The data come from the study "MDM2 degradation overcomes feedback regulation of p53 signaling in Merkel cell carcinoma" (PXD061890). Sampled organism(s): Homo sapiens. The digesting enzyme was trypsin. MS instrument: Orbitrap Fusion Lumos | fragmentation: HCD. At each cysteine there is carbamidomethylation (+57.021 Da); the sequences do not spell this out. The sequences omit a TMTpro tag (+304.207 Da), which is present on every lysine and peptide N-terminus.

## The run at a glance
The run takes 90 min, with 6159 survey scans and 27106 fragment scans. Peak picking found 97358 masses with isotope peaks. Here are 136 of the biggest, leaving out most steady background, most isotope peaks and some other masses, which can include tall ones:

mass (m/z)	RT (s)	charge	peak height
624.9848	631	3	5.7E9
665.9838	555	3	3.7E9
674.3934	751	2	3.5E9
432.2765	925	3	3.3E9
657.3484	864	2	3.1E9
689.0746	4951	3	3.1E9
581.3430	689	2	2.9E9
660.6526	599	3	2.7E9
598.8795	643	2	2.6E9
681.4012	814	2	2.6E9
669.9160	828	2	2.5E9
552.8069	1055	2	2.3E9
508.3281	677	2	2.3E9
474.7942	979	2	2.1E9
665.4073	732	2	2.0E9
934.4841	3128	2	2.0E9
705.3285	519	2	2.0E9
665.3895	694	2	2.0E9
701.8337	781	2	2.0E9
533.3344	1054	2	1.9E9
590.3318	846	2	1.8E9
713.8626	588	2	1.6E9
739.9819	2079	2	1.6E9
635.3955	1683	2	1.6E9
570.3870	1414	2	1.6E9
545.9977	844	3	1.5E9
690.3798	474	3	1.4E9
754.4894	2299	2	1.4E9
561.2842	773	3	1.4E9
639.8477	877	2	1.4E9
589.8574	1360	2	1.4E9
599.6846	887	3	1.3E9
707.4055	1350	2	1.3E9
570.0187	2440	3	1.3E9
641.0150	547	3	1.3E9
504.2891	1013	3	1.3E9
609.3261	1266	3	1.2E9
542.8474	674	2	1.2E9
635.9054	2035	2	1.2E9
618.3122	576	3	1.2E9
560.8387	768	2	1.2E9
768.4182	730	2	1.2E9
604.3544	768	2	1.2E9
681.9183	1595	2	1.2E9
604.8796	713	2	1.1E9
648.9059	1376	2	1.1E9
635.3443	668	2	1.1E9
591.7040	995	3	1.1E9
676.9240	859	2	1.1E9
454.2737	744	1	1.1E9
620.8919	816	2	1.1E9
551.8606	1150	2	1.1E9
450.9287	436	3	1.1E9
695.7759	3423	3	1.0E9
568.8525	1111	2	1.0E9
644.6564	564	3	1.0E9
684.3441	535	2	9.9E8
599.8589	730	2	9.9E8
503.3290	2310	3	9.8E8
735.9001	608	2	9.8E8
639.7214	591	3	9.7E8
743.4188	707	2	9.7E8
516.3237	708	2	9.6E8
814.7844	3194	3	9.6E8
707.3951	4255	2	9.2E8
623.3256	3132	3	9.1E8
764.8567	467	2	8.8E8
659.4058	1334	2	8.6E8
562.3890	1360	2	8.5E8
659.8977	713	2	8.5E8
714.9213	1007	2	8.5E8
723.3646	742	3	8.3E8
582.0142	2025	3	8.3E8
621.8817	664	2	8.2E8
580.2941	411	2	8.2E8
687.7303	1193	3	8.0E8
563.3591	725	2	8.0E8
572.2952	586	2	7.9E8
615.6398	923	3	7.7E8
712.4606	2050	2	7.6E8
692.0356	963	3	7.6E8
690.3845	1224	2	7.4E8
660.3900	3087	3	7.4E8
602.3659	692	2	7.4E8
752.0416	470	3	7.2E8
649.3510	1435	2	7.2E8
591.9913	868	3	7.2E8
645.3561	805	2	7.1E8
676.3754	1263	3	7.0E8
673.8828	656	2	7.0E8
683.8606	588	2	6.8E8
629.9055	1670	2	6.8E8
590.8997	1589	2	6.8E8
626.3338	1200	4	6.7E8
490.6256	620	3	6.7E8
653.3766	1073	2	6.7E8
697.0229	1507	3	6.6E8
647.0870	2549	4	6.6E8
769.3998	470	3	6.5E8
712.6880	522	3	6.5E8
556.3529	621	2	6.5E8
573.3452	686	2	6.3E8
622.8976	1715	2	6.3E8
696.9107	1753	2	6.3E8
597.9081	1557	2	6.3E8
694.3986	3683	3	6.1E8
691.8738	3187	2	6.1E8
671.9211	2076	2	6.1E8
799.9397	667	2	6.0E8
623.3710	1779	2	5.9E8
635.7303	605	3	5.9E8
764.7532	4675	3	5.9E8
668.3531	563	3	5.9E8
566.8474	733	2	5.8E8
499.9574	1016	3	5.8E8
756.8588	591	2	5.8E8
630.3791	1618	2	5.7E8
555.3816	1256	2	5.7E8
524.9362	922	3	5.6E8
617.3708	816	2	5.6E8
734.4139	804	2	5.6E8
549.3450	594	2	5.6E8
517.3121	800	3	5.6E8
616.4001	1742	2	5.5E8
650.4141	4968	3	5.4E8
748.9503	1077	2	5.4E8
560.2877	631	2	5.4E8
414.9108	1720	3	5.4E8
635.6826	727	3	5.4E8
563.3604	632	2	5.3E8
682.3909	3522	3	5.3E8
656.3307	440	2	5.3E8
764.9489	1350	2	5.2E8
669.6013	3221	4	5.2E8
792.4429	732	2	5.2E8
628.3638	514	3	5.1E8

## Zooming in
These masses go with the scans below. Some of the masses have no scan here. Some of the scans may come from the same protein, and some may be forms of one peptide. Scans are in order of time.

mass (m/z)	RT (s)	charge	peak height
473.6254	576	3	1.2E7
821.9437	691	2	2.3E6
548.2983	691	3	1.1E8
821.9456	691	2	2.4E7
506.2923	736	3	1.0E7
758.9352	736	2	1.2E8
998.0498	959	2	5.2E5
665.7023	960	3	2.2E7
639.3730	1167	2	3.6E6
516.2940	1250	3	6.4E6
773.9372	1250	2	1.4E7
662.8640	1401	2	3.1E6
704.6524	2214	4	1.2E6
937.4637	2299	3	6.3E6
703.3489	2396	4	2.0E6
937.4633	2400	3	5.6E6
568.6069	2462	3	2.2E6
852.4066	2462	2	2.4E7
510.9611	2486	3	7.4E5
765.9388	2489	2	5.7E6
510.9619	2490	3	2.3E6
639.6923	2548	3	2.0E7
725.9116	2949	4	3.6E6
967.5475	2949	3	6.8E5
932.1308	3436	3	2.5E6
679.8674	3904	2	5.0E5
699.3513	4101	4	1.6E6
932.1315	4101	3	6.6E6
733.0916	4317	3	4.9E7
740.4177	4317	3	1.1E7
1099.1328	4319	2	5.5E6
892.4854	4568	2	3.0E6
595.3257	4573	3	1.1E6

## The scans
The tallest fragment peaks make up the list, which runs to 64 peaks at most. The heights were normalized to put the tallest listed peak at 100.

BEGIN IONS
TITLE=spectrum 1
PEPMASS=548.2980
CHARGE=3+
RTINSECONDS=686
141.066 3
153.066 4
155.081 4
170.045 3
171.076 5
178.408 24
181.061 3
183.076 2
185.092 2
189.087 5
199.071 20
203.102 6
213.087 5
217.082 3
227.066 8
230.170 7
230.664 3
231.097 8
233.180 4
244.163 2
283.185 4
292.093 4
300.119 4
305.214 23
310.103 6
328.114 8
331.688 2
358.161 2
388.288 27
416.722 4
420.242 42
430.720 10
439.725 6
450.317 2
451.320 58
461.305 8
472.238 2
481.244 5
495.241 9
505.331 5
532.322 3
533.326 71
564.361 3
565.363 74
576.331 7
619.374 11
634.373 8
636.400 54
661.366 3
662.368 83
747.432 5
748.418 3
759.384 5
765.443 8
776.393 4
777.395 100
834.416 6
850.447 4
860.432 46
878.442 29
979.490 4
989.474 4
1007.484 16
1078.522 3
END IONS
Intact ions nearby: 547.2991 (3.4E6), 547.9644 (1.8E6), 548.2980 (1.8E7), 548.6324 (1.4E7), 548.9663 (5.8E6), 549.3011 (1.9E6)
Peak annotations:
mz,ion
451.32,y1
565.36,y2
283.19,y2++
636.40,y3
765.44,y4
420.24,b1
533.33,b2
662.37,b3
777.40,b4
878.44,b5
1007.48,b6
1078.52,b7
619.37,y3-NH3
747.43,y4-H2O
748.42,y4-NH3
759.38,b4-H2O
860.43,b5-H2O
989.47,b6-H2O
505.33,a2
634.37,a3
850.45,a5
979.49,a6
189.09,internal DT-CO
199.07,internal DT-H2O
203.10,internal TE-CO
213.09,internal TE-H2O
217.08,internal DT
231.10,internal TE
358.16,internal LED
305.21,intact tag
Candidate: DLEDTEANK
Conf.: 0.99
Protein: Structural maintenance of chromosomes protein 3 (SMC3, Q9UQE7)

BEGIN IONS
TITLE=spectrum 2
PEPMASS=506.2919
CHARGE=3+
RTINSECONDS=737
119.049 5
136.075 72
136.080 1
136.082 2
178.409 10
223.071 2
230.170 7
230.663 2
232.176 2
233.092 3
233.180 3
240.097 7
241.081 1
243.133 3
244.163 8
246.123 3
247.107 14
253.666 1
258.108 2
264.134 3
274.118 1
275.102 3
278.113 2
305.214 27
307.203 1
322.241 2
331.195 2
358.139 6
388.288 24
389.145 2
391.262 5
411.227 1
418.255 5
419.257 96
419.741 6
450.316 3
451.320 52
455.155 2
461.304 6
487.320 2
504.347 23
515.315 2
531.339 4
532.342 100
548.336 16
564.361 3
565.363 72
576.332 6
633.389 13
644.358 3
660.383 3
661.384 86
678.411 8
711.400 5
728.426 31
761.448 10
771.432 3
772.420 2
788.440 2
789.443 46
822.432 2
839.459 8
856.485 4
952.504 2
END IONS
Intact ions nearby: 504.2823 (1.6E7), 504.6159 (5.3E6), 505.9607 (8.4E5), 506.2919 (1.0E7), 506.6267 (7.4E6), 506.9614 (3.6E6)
Peak annotations:
mz,ion
451.32,y1
565.36,y2
728.43,y3
856.49,y4
419.26,b1
532.34,b2
661.38,b3
789.44,b4
952.50,b5
548.34,y2-NH3
711.40,y3-NH3
839.46,y4-NH3
515.32,b2-NH3
644.36,b3-NH3
771.43,b4-H2O
772.42,b4-NH3
391.26,a1
504.35,a2
633.39,a3
761.45,a4
240.10,internal EQ-H2O
243.13,internal LE
258.11,internal EQ
278.11,internal YN
136.08,imm(Y)
305.21,intact tag
Candidate: NLEQYNK
Conf.: 0.99
Protein: Structural maintenance of chromosomes protein 3 (SMC3, Q9UQE7)

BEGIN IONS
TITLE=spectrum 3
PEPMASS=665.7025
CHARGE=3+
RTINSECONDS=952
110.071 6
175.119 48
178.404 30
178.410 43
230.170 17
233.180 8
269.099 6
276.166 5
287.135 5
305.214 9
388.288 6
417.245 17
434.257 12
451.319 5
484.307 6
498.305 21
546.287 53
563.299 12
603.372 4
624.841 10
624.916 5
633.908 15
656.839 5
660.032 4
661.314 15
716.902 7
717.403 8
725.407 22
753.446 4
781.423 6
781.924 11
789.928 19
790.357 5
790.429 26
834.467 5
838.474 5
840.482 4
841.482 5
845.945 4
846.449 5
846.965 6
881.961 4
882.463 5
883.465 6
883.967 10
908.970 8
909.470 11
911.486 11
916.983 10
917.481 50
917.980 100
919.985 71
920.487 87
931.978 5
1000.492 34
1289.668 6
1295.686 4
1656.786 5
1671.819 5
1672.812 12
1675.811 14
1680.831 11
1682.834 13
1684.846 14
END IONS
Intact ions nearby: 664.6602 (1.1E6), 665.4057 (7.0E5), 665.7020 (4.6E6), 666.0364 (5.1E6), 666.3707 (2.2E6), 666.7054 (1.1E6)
Peak annotations:
mz,ion
175.12,y1
417.25,y3
546.29,y4
661.31,y5
790.36,y6
1000.49,y8
716.90,y9++
781.42,y10++
434.26,b1
563.30,b2
498.31,b3++
603.37,b5++
725.41,b7++
789.93,b8++
287.14,y2-NH3
305.21,intact tag
717.40,y9++ isotope
781.92,y10++ isotope
790.43,b8++ isotope
Candidate: EEKPIEDEIER
Conf.: 0.99
Protein: AT-rich interactive domain-containing protein 4B (ARID4B, Q4LE39)

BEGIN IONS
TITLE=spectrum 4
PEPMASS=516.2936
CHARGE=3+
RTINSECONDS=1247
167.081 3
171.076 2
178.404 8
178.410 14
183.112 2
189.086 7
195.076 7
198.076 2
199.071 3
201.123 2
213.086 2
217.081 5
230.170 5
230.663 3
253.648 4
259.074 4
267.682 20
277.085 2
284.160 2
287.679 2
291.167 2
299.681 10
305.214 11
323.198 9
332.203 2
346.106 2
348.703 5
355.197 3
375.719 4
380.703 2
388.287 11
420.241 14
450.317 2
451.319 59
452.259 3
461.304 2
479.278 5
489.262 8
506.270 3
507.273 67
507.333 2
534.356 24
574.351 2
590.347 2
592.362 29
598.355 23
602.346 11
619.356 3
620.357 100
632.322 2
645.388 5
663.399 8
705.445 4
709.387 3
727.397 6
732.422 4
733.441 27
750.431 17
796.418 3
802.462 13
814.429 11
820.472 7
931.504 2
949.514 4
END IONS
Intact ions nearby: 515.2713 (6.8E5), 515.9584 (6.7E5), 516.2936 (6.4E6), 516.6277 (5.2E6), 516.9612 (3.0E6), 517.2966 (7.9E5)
Peak annotations:
mz,ion
451.32,y1
598.36,y2
299.68,y2++
727.40,y3
814.43,y4
420.24,b1
507.27,b2
620.36,b3
733.44,b4
820.47,b5
949.51,b6
534.36,y2-CH4SO
267.68,y2-CH4SO++
291.17,y2-NH3++
663.40,y3-CH4SO
709.39,y3-H2O
355.20,y3-H2O++
750.43,y4-CH4SO
796.42,y4-H2O
489.26,b2-H2O
602.35,b3-H2O
802.46,b5-H2O
931.50,b6-H2O
479.28,a2
592.36,a3
705.45,a4
183.11,internal SI-H2O
189.09,internal SE-CO
199.07,internal SE-H2O
201.12,internal SI
217.08,internal SE
259.07,internal EM[Oxidation]-H2O
277.09,internal EM[Oxidation]
305.21,intact tag
Candidate: DSILSEM[Oxidation]K
Conf.: 0.99
Protein: Structural maintenance of chromosomes protein 3 (SMC3, Q9UQE7)

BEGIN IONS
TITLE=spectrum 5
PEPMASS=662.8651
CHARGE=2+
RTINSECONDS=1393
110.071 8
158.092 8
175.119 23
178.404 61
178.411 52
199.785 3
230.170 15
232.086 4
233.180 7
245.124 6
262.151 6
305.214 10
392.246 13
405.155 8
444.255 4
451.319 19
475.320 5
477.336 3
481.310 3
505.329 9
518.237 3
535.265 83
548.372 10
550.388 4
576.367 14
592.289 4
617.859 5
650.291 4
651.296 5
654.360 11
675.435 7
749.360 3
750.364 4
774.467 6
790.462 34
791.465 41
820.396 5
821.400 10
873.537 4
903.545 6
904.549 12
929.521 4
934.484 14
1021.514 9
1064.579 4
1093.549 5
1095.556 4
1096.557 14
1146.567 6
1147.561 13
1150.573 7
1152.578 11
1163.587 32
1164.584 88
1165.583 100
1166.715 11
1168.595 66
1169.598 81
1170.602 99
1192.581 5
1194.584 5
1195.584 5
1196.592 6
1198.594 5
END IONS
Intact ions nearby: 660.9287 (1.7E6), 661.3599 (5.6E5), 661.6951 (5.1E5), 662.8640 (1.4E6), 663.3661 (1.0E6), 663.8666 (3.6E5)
Peak annotations:
mz,ion
175.12,y1
262.15,y2
535.27,y4
650.29,y5
749.36,y6
820.40,y7
392.25,b1
505.33,b2
576.37,b3
675.44,b4
790.46,b5
903.55,b6
158.09,y1-NH3
245.12,y2-NH3
405.16,y3-NH3
518.24,y4-NH3
477.34,a2
548.37,a3
305.21,intact tag
Candidate: SIAVDLCSR
Conf.: 0.99
Protein: HEAT repeat-containing protein 3 (HEATR3, Q7Z4Q2)

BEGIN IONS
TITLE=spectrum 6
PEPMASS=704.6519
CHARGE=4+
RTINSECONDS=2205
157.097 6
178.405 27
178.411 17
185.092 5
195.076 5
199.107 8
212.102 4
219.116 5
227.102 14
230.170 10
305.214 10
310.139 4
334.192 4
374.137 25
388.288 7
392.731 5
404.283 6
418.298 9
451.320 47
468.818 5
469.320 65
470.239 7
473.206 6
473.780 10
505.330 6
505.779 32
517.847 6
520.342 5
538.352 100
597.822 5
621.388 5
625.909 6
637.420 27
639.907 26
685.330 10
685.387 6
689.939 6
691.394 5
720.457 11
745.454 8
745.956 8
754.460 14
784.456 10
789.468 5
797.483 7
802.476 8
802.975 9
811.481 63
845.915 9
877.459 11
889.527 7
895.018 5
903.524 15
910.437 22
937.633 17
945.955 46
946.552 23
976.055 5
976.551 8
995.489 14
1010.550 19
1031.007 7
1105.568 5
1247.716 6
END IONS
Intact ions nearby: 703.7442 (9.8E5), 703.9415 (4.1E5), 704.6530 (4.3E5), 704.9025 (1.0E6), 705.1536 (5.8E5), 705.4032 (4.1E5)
Peak annotations:
mz,ion
451.32,y1
538.35,y2
637.42,y3
784.46,y4
392.73,y4++
1010.55,y6
505.78,y6++
597.82,y8++
418.30,b1
505.33,b2
937.63,b3
469.32,b3++
517.85,b4++
639.91,b6++
754.46,b8++
811.48,b9++
903.52,b11++
520.34,y2-H2O
720.46,y4-CH4SO
946.55,y6-CH4SO
473.78,y6-CH4SO++
745.45,b8-H2O++
802.48,b9-H2O++
802.98,b9-NH3++
895.02,b11-NH3++
157.10,internal PS-CO
185.09,internal PS
199.11,internal PE-CO
212.10,internal NP
227.10,internal PE
374.14,internal PEM[Oxidation]
470.24,internal PPFQ
473.21,internal PEM[Oxidation]V
685.33,internal PPFQTN
305.21,intact tag
745.96,b8-H2O++ isotope
Candidate: LSKPPFQTNPSPEM[Oxidation]VSK
Conf.: 0.99
Protein: AT-rich interactive domain-containing protein 4B (ARID4B, Q4LE39)

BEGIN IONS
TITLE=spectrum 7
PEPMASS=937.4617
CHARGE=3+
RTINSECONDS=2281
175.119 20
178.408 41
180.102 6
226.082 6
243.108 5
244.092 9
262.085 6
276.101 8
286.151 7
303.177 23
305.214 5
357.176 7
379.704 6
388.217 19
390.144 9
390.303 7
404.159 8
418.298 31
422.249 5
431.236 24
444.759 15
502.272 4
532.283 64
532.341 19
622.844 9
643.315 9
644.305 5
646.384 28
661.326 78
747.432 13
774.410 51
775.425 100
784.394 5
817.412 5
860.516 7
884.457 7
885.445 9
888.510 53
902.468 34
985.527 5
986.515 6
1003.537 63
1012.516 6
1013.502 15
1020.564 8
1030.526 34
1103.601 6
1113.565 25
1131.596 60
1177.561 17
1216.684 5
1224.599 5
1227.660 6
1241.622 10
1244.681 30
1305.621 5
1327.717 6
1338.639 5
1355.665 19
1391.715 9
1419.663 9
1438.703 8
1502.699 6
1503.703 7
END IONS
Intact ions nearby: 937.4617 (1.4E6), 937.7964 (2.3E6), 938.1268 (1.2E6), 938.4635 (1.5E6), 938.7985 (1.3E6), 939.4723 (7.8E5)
Peak annotations:
mz,ion
175.12,y1
303.18,y2
431.24,y3
532.28,y4
661.33,y5
774.41,y6
902.47,y7
1030.53,y8
1177.56,y9
1305.62,y10
1419.66,y11
418.30,b1
532.34,b2
646.38,b3
775.43,b4
888.51,b5
1003.54,b6
1131.60,b7
1244.68,b8
1391.72,b9
286.15,y2-NH3
643.32,y5-H2O
644.31,y5-NH3
884.46,y7-H2O
885.45,y7-NH3
1012.52,y8-H2O
1013.50,y8-NH3
1113.57,y9-CH4SO
1241.62,y10-CH4SO
1355.67,y11-CH4SO
1502.70,y12-CH4SO
985.53,b6-H2O
986.52,b6-NH3
1227.66,b8-NH3
1327.72,b9-CH4SO
390.30,a1
747.43,a4
860.52,a5
1103.60,a7
1216.68,a8
226.08,internal NE-H2O
243.11,internal NQ
244.09,internal NE
262.09,internal M[Oxidation]N
276.10,internal QM[Oxidation]
357.18,internal NEI
390.14,internal M[Oxidation]NQ
404.16,internal QM[Oxidation]Q
305.21,intact tag
1503.70,y12-CH4SO isotope
Candidate: INNEIDQLM[Oxidation]NQM[Oxidation]QQIETQQR
Conf.: 0.99
Protein: Structural maintenance of chromosomes protein 3 (SMC3, Q9UQE7)

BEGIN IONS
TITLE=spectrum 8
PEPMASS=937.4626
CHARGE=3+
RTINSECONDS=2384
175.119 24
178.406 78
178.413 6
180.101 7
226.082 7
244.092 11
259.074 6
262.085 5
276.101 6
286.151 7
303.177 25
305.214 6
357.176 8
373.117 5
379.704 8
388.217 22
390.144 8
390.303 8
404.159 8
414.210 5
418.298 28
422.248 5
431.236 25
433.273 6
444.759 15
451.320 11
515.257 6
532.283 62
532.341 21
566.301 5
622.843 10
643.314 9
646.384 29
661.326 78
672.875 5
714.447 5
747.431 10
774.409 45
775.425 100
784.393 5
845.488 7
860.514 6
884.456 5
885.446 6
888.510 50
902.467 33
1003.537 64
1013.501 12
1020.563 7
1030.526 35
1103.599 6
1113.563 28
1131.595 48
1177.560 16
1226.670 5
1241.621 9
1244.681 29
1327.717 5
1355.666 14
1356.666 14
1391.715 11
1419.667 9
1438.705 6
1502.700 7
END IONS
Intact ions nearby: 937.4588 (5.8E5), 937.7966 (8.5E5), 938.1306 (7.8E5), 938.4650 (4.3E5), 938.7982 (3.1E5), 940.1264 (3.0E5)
Same precursor as scan 7, but 2 min later. Shared peaks include scan 7's y3, y4, y5, y6, y7, y8, y9 and y11.
Peak annotations:
mz,ion
175.12,y1
303.18,y2
431.24,y3
532.28,y4
661.33,y5
774.41,y6
902.47,y7
1030.53,y8
1177.56,y9
1419.67,y11
418.30,b1
532.34,b2
646.38,b3
775.43,b4
888.51,b5
1003.54,b6
1131.60,b7
1244.68,b8
1391.72,b9
286.15,y2-NH3
414.21,y3-NH3
515.26,y4-NH3
643.31,y5-H2O
884.46,y7-H2O
885.45,y7-NH3
1013.50,y8-NH3
1113.56,y9-CH4SO
1241.62,y10-CH4SO
1355.67,y11-CH4SO
1502.70,y12-CH4SO
1226.67,b8-H2O
1327.72,b9-CH4SO
390.30,a1
747.43,a4
860.51,a5
1103.60,a7
226.08,internal NE-H2O
244.09,internal NE
262.09,internal M[Oxidation]N
276.10,internal QM[Oxidation]
357.18,internal NEI
390.14,internal M[Oxidation]NQ
404.16,internal QM[Oxidation]Q
305.21,intact tag
1356.67,y11-CH4SO isotope
Candidate: INNEIDQLM[Oxidation]NQM[Oxidation]QQIETQQR
Conf.: 0.99
Protein: Structural maintenance of chromosomes protein 3 (SMC3, Q9UQE7)

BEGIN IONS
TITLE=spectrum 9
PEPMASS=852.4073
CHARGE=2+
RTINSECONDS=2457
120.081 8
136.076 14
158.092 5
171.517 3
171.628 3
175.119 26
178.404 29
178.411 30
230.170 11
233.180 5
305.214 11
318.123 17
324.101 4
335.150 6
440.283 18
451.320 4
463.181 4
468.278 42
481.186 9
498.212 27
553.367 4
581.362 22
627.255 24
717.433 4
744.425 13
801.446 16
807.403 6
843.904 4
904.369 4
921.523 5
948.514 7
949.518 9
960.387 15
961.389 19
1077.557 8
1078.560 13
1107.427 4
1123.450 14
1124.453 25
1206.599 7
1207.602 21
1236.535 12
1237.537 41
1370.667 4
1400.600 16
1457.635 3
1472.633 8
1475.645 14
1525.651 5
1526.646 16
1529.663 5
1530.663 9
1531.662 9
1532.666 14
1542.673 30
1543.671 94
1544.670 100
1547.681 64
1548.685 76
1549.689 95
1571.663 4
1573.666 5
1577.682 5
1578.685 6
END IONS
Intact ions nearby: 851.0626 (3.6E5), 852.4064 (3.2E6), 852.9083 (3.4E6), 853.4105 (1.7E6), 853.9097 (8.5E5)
Peak annotations:
mz,ion
175.12,y1
335.15,y2
498.21,y3
627.26,y4
960.39,y7
1123.45,y8
1236.54,y9
468.28,b1
581.36,b2
744.43,b3
801.45,b4
948.51,b5
1077.56,b6
1206.60,b7
158.09,y1-NH3
318.12,y2-NH3
481.19,y3-NH3
440.28,a1
553.37,a2
463.18,internal GFEE
120.08,imm(F)
136.08,imm(Y)
305.21,intact tag
961.39,y7 isotope
Candidate: YLYGFEEYCR
Conf.: 0.99
Protein: AT-rich interactive domain-containing protein 4B (ARID4B, Q4LE39) (or a close relative)

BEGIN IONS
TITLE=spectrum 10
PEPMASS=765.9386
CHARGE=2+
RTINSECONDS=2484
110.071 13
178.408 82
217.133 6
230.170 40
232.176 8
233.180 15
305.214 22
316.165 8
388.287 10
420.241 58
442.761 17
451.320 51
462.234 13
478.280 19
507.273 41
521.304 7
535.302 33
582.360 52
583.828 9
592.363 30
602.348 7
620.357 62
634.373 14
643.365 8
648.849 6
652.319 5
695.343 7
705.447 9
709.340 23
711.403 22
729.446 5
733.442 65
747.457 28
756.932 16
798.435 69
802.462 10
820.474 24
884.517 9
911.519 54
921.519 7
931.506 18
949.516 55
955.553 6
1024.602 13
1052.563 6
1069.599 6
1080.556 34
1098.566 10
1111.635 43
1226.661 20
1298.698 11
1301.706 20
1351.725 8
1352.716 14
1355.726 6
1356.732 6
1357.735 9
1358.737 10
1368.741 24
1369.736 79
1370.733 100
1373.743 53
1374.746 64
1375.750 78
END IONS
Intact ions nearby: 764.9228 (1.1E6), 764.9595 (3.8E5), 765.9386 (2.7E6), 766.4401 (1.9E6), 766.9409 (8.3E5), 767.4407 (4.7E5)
Compared with scan 4, the neutral mass is about 16.00 Da lighter. The peaks in common include that scan's b1, b2, b3, b4, b5, b6 and y1. Shifted by that mass: that scan's y2 to 582.36, y3 to 711.40, y4 to 798.44.
Peak annotations:
mz,ion
451.32,y1
582.36,y2
711.40,y3
798.44,y4
911.52,y5
1024.60,y6
1111.64,y7
420.24,b1
507.27,b2
620.36,b3
733.44,b4
820.47,b5
949.52,b6
1080.56,b7
602.35,b3-H2O
802.46,b5-H2O
931.51,b6-H2O
592.36,a3
705.45,a4
921.52,a6
1052.56,a7
756.93,p-H2O++
305.21,intact tag
Candidate: DSILSEMK
Conf.: 0.99
Protein: Structural maintenance of chromosomes protein 3 (SMC3, Q9UQE7)
Looks chimeric with: DITIHANPFAQ (2+), giving y4 462.23, b3 634.37, b4 747.46, b5 884.52, b6 955.55, b7 1069.60

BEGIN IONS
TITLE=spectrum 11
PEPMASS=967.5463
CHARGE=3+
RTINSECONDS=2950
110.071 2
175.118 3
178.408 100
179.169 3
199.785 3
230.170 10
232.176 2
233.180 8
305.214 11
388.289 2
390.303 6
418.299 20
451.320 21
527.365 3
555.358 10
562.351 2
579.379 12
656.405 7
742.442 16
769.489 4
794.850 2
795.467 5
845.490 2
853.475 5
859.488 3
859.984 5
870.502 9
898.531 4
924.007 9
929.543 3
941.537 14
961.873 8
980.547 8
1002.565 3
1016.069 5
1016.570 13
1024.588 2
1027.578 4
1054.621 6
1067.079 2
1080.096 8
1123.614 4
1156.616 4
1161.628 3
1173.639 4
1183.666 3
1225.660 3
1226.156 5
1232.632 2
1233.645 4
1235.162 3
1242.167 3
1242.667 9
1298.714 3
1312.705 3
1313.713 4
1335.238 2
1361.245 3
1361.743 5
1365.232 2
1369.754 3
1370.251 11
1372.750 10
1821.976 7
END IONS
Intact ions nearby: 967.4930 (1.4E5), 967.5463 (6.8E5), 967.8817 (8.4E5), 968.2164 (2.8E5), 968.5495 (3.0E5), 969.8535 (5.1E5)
Peak annotations:
mz,ion
451.32,y1
579.38,y2
742.44,y3
870.50,y4
941.54,y5
1054.62,y6
1183.67,y7
1312.71,y8
1173.64,y14++
1242.17,y15++
418.30,b1
555.36,b2
656.41,b3
769.49,b4
898.53,b5
1027.58,b6
1156.62,b7
859.49,b9++
924.01,b10++
980.55,b11++
1016.07,b12++
1080.10,b13++
1161.63,b14++
1225.66,b15++
562.35,y2-NH3
853.48,y4-NH3
1233.65,y15-NH3++
390.30,a1
527.37,a2
961.87,p-NH3+++
110.07,imm(H)
305.21,intact tag
859.98,b9++ isotope
1226.16,b15++ isotope
1242.67,y15++ isotope
1313.71,y8 isotope
Candidate: LHTLEEEKEELAQYQK
Conf.: 0.99
Protein: Structural maintenance of chromosomes protein 3 (SMC3, Q9UQE7)

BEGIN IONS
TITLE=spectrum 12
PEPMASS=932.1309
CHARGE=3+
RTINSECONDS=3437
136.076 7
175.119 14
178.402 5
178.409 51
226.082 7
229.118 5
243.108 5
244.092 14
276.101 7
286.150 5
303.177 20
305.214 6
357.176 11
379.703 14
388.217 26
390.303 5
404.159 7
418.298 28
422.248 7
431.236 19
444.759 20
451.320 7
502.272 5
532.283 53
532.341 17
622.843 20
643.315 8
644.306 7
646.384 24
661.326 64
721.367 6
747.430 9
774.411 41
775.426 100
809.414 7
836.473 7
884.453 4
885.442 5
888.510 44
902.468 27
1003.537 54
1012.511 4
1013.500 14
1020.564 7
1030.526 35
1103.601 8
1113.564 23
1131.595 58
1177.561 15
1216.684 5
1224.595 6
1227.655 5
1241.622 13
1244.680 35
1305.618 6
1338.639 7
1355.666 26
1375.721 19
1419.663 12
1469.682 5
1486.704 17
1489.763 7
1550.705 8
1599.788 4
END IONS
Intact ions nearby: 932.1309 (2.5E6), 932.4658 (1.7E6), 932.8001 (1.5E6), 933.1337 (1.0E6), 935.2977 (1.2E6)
Relative to scan 7, the neutral mass is about 15.99 Da lighter. Shared peaks include that scan's y4, y5, y6, y7, y8, y9, y10 and y11. Shifted by that mass: that scan's b9 to 1375.72.
Peak annotations:
mz,ion
175.12,y1
303.18,y2
431.24,y3
532.28,y4
661.33,y5
774.41,y6
902.47,y7
1030.53,y8
1177.56,y9
1305.62,y10
1419.66,y11
1550.71,y12
418.30,b1
532.34,b2
646.38,b3
775.43,b4
888.51,b5
1003.54,b6
1131.60,b7
1244.68,b8
1375.72,b9
1489.76,b10
286.15,y2-NH3
643.32,y5-H2O
884.45,y7-H2O
885.44,y7-NH3
1012.51,y8-H2O
1013.50,y8-NH3
1113.56,y9-CH4SO
1241.62,y10-CH4SO
1355.67,y11-CH4SO
1486.70,y12-CH4SO
1599.79,y13-CH4SO
1227.66,b8-NH3
390.30,a1
747.43,a4
1103.60,a7
1216.68,a8
226.08,internal NE-H2O
229.12,internal ID
243.11,internal NQ
244.09,internal NE
276.10,internal QM[Oxidation]
357.18,internal NEI
404.16,internal QM[Oxidation]Q
305.21,intact tag
Candidate: INNEIDQLMNQM[Oxidation]QQIETQQR
Conf.: 0.99
Protein: Structural maintenance of chromosomes protein 3 (SMC3, Q9UQE7)

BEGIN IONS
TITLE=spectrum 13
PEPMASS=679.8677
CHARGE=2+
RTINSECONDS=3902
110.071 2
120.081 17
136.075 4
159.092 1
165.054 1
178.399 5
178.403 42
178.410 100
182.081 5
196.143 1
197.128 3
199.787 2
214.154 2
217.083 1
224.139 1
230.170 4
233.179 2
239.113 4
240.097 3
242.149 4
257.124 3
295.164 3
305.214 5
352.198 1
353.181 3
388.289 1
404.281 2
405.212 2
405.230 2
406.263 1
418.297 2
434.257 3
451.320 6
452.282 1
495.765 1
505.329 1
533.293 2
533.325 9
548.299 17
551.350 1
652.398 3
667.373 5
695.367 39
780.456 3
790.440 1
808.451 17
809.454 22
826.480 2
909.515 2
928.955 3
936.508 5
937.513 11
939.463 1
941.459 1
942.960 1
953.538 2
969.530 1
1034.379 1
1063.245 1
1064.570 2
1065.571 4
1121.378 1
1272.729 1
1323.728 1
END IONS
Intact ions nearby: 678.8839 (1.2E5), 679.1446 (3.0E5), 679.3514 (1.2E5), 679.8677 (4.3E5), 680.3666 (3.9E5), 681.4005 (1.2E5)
Peak annotations:
mz,ion
182.08,y1
295.16,y2
434.26,b1
548.30,b2
695.37,b3
808.45,b4
936.51,b5
1064.57,b6
405.21,y3-H2O
790.44,b4-H2O
406.26,a1
667.37,a3
780.46,a4
120.08,imm(F)
136.08,imm(Y)
305.21,intact tag
Candidate: ENFLQQLY
Conf.: 0.99
Protein: AT-rich interactive domain-containing protein 4B (ARID4B, Q4LE39)

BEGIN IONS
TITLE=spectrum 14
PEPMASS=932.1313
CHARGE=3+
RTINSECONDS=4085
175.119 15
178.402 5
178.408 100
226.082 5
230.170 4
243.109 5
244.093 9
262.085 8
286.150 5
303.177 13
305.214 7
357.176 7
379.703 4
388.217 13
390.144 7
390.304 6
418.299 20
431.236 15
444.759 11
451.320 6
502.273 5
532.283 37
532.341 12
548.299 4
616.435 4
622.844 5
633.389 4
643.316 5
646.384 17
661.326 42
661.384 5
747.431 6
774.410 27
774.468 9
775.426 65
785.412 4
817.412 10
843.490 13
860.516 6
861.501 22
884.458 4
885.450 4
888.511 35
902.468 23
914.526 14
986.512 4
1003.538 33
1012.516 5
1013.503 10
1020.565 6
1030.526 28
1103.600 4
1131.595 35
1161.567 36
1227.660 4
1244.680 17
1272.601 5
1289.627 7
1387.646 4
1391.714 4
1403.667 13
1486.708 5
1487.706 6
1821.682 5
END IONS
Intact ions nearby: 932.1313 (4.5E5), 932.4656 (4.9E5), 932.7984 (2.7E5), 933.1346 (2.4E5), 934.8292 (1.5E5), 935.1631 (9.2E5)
Same precursor as scan 12, but 11 min later. A modification may sit on another residue here, which would move the fragments between the two sites. Shared peaks include scan 12's y1, y2, y3, y4, y5, y6, y7 and y8.
Peak annotations:
mz,ion
175.12,y1
303.18,y2
431.24,y3
532.28,y4
661.33,y5
774.41,y6
902.47,y7
1030.53,y8
1161.57,y9
1289.63,y10
1403.67,y11
418.30,b1
532.34,b2
646.38,b3
775.43,b4
888.51,b5
1003.54,b6
1131.60,b7
1244.68,b8
1391.71,b9
286.15,y2-NH3
643.32,y5-H2O
884.46,y7-H2O
885.45,y7-NH3
1012.52,y8-H2O
1013.50,y8-NH3
1272.60,y10-NH3
1486.71,y12-CH4SO
986.51,b6-NH3
1227.66,b8-NH3
390.30,a1
747.43,a4
860.52,a5
1103.60,a7
226.08,internal NE-H2O
243.11,internal NQ
244.09,internal NE
262.09,internal M[Oxidation]N
357.18,internal NEI
390.14,internal M[Oxidation]NQ
305.21,intact tag
1487.71,y12-CH4SO isotope
Candidate: INNEIDQLM[Oxidation]NQMQQIETQQR
Conf.: 0.99
Protein: Structural maintenance of chromosomes protein 3 (SMC3, Q9UQE7)

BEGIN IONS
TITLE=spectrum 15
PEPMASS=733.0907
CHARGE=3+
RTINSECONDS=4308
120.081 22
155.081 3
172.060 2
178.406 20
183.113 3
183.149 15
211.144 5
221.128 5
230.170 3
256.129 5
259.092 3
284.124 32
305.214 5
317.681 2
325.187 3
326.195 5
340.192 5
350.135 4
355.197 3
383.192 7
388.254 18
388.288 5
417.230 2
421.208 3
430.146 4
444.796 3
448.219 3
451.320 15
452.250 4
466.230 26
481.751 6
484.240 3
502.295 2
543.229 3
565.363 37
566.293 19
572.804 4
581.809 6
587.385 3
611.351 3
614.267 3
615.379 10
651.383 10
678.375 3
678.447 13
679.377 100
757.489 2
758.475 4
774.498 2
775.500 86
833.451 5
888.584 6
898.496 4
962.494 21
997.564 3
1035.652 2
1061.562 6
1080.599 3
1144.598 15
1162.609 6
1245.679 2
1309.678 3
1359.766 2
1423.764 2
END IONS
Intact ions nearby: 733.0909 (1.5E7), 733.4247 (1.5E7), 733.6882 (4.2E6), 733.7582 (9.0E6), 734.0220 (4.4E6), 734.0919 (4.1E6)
Peak annotations:
mz,ion
451.32,y1
565.36,y2
678.45,y3
775.50,y4
388.25,y4++
888.58,y5
444.80,y5++
1035.65,y6
452.25,b1
566.29,b2
679.38,b3
833.45,b5
962.49,b6
1061.56,b7
1162.61,b8
1309.68,b9
757.49,y4-H2O
758.48,y4-NH3
502.30,b2-CH4SO
615.38,b3-CH4SO
898.50,b6-CH4SO
997.56,b7-CH4SO
1144.60,b8-H2O
1245.68,b9-CH4SO
651.38,a3
155.08,internal PG
183.15,internal LP-CO
211.14,internal LP
284.12,internal PGE
325.19,internal NLP
383.19,internal PGEV
484.24,internal PGEVT
120.08,imm(F)
305.21,intact tag
Candidate: M[Oxidation]NLPGEVTFLPLNK
Conf.: 0.99
Protein: Structural maintenance of chromosomes protein 3 (SMC3, Q9UQE7)

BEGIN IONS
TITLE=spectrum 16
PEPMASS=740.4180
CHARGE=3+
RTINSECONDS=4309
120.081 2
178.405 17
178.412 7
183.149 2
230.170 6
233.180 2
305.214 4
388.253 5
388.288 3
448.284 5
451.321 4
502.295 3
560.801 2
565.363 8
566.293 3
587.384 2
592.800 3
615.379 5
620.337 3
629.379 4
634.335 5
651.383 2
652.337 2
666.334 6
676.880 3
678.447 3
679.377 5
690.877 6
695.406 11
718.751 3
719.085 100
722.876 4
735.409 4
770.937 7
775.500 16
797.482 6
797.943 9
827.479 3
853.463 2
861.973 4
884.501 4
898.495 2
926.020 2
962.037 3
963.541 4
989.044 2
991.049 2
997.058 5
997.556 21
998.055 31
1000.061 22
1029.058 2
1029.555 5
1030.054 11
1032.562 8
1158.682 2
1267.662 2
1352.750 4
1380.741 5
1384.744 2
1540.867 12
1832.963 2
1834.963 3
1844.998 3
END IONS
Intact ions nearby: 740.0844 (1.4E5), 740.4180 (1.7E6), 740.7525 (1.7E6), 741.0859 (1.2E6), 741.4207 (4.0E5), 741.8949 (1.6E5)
Peak annotations: -
Candidate: no reliable match

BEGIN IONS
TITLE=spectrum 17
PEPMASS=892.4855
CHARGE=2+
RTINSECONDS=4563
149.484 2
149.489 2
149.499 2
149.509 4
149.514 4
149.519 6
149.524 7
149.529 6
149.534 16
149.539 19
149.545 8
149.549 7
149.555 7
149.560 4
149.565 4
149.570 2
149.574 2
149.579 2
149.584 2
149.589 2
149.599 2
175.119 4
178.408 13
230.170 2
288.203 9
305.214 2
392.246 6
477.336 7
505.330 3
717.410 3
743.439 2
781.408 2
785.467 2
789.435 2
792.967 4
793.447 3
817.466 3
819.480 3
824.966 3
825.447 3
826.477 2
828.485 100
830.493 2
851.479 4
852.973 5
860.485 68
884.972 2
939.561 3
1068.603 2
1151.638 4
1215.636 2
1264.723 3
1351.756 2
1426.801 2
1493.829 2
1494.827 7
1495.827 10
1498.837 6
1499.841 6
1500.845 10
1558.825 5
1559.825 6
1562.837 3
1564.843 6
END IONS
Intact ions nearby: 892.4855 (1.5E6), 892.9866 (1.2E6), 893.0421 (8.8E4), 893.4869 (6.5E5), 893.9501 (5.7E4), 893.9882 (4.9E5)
Peak annotations:
mz,ion
175.12,y1
288.20,y2
743.44,y6
392.25,b1
505.33,b2
781.41,b4
826.48,y7-CH4SO
939.56,y8-CH4SO
1068.60,y9-CH4SO
1215.64,y10-CH4SO
717.41,b4-CH4SO
830.49,b5-CH4SO
477.34,a2
860.49,p-CH4SO++
305.21,intact tag
Candidate: SIM[Oxidation]ELM[Oxidation]NVLELR
Conf.: 0.90
Protein: Structural maintenance of chromosomes protein 3 (SMC3, Q9UQE7)

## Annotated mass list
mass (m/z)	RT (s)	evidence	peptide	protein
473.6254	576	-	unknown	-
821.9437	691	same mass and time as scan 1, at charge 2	DLEDTEANK	SMC3
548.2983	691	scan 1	DLEDTEANK	SMC3
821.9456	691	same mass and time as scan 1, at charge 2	DLEDTEANK	SMC3
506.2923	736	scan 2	NLEQYNK	SMC3
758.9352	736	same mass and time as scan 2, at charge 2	NLEQYNK	SMC3
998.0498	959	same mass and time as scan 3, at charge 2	EEKPIEDEIER	ARID4B
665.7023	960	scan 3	EEKPIEDEIER	ARID4B
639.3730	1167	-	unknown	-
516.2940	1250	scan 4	DSILSEM[Oxidation]K	SMC3
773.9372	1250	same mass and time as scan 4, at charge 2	DSILSEM[Oxidation]K	SMC3
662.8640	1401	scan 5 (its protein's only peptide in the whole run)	SIAVDLCSR	HEATR3 (rests on one peptide)
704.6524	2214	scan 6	LSKPPFQTNPSPEM[Oxidation]VSK	ARID4B
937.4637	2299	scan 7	INNEIDQLM[Oxidation]NQM[Oxidation]QQIETQQR	SMC3
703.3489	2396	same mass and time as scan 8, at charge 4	INNEIDQLM[Oxidation]NQM[Oxidation]QQIETQQR	SMC3
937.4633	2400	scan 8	INNEIDQLM[Oxidation]NQM[Oxidation]QQIETQQR	SMC3
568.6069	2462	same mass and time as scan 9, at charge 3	YLYGFEEYCR	ARID4B (or a close relative)
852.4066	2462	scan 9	YLYGFEEYCR	ARID4B (or a close relative)
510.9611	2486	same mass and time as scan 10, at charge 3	DSILSEMK	SMC3
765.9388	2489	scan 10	DSILSEMK	SMC3
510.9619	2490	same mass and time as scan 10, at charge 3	DSILSEMK	SMC3
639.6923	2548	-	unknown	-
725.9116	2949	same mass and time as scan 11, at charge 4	LHTLEEEKEELAQYQK	SMC3
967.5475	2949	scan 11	LHTLEEEKEELAQYQK	SMC3
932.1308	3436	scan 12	INNEIDQLMNQM[Oxidation]QQIETQQR	SMC3
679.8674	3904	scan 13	ENFLQQLY	ARID4B
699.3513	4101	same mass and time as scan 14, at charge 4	INNEIDQLM[Oxidation]NQMQQIETQQR	SMC3
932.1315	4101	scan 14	INNEIDQLM[Oxidation]NQMQQIETQQR	SMC3
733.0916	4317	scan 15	M[Oxidation]NLPGEVTFLPLNK	SMC3
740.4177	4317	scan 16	unknown	-
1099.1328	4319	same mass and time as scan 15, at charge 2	M[Oxidation]NLPGEVTFLPLNK	SMC3
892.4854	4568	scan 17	SIM[Oxidation]ELM[Oxidation]NVLELR	SMC3
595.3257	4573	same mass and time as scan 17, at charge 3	SIM[Oxidation]ELM[Oxidation]NVLELR	SMC3

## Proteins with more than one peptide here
- Scans 1, 2, 4, 7, 8, 10, 11, 12, 14, 15 and 17: 7 peptides of Structural maintenance of chromosomes protein 3 (SMC3, Q9UQE7). These scans cover residues 200-215, 419-427, 430-436, 579-592, 707-726, 733-740 and 1013-1024 of its 1217 residues.
- Scans 3, 6, 9 and 13: 4 peptides of AT-rich interactive domain-containing protein 4B (ARID4B, Q4LE39). These scans cover residues 310-317, 389-398, 451-461 and 665-681 of its 1312 residues. 1 of the peptides could also come from a close relative.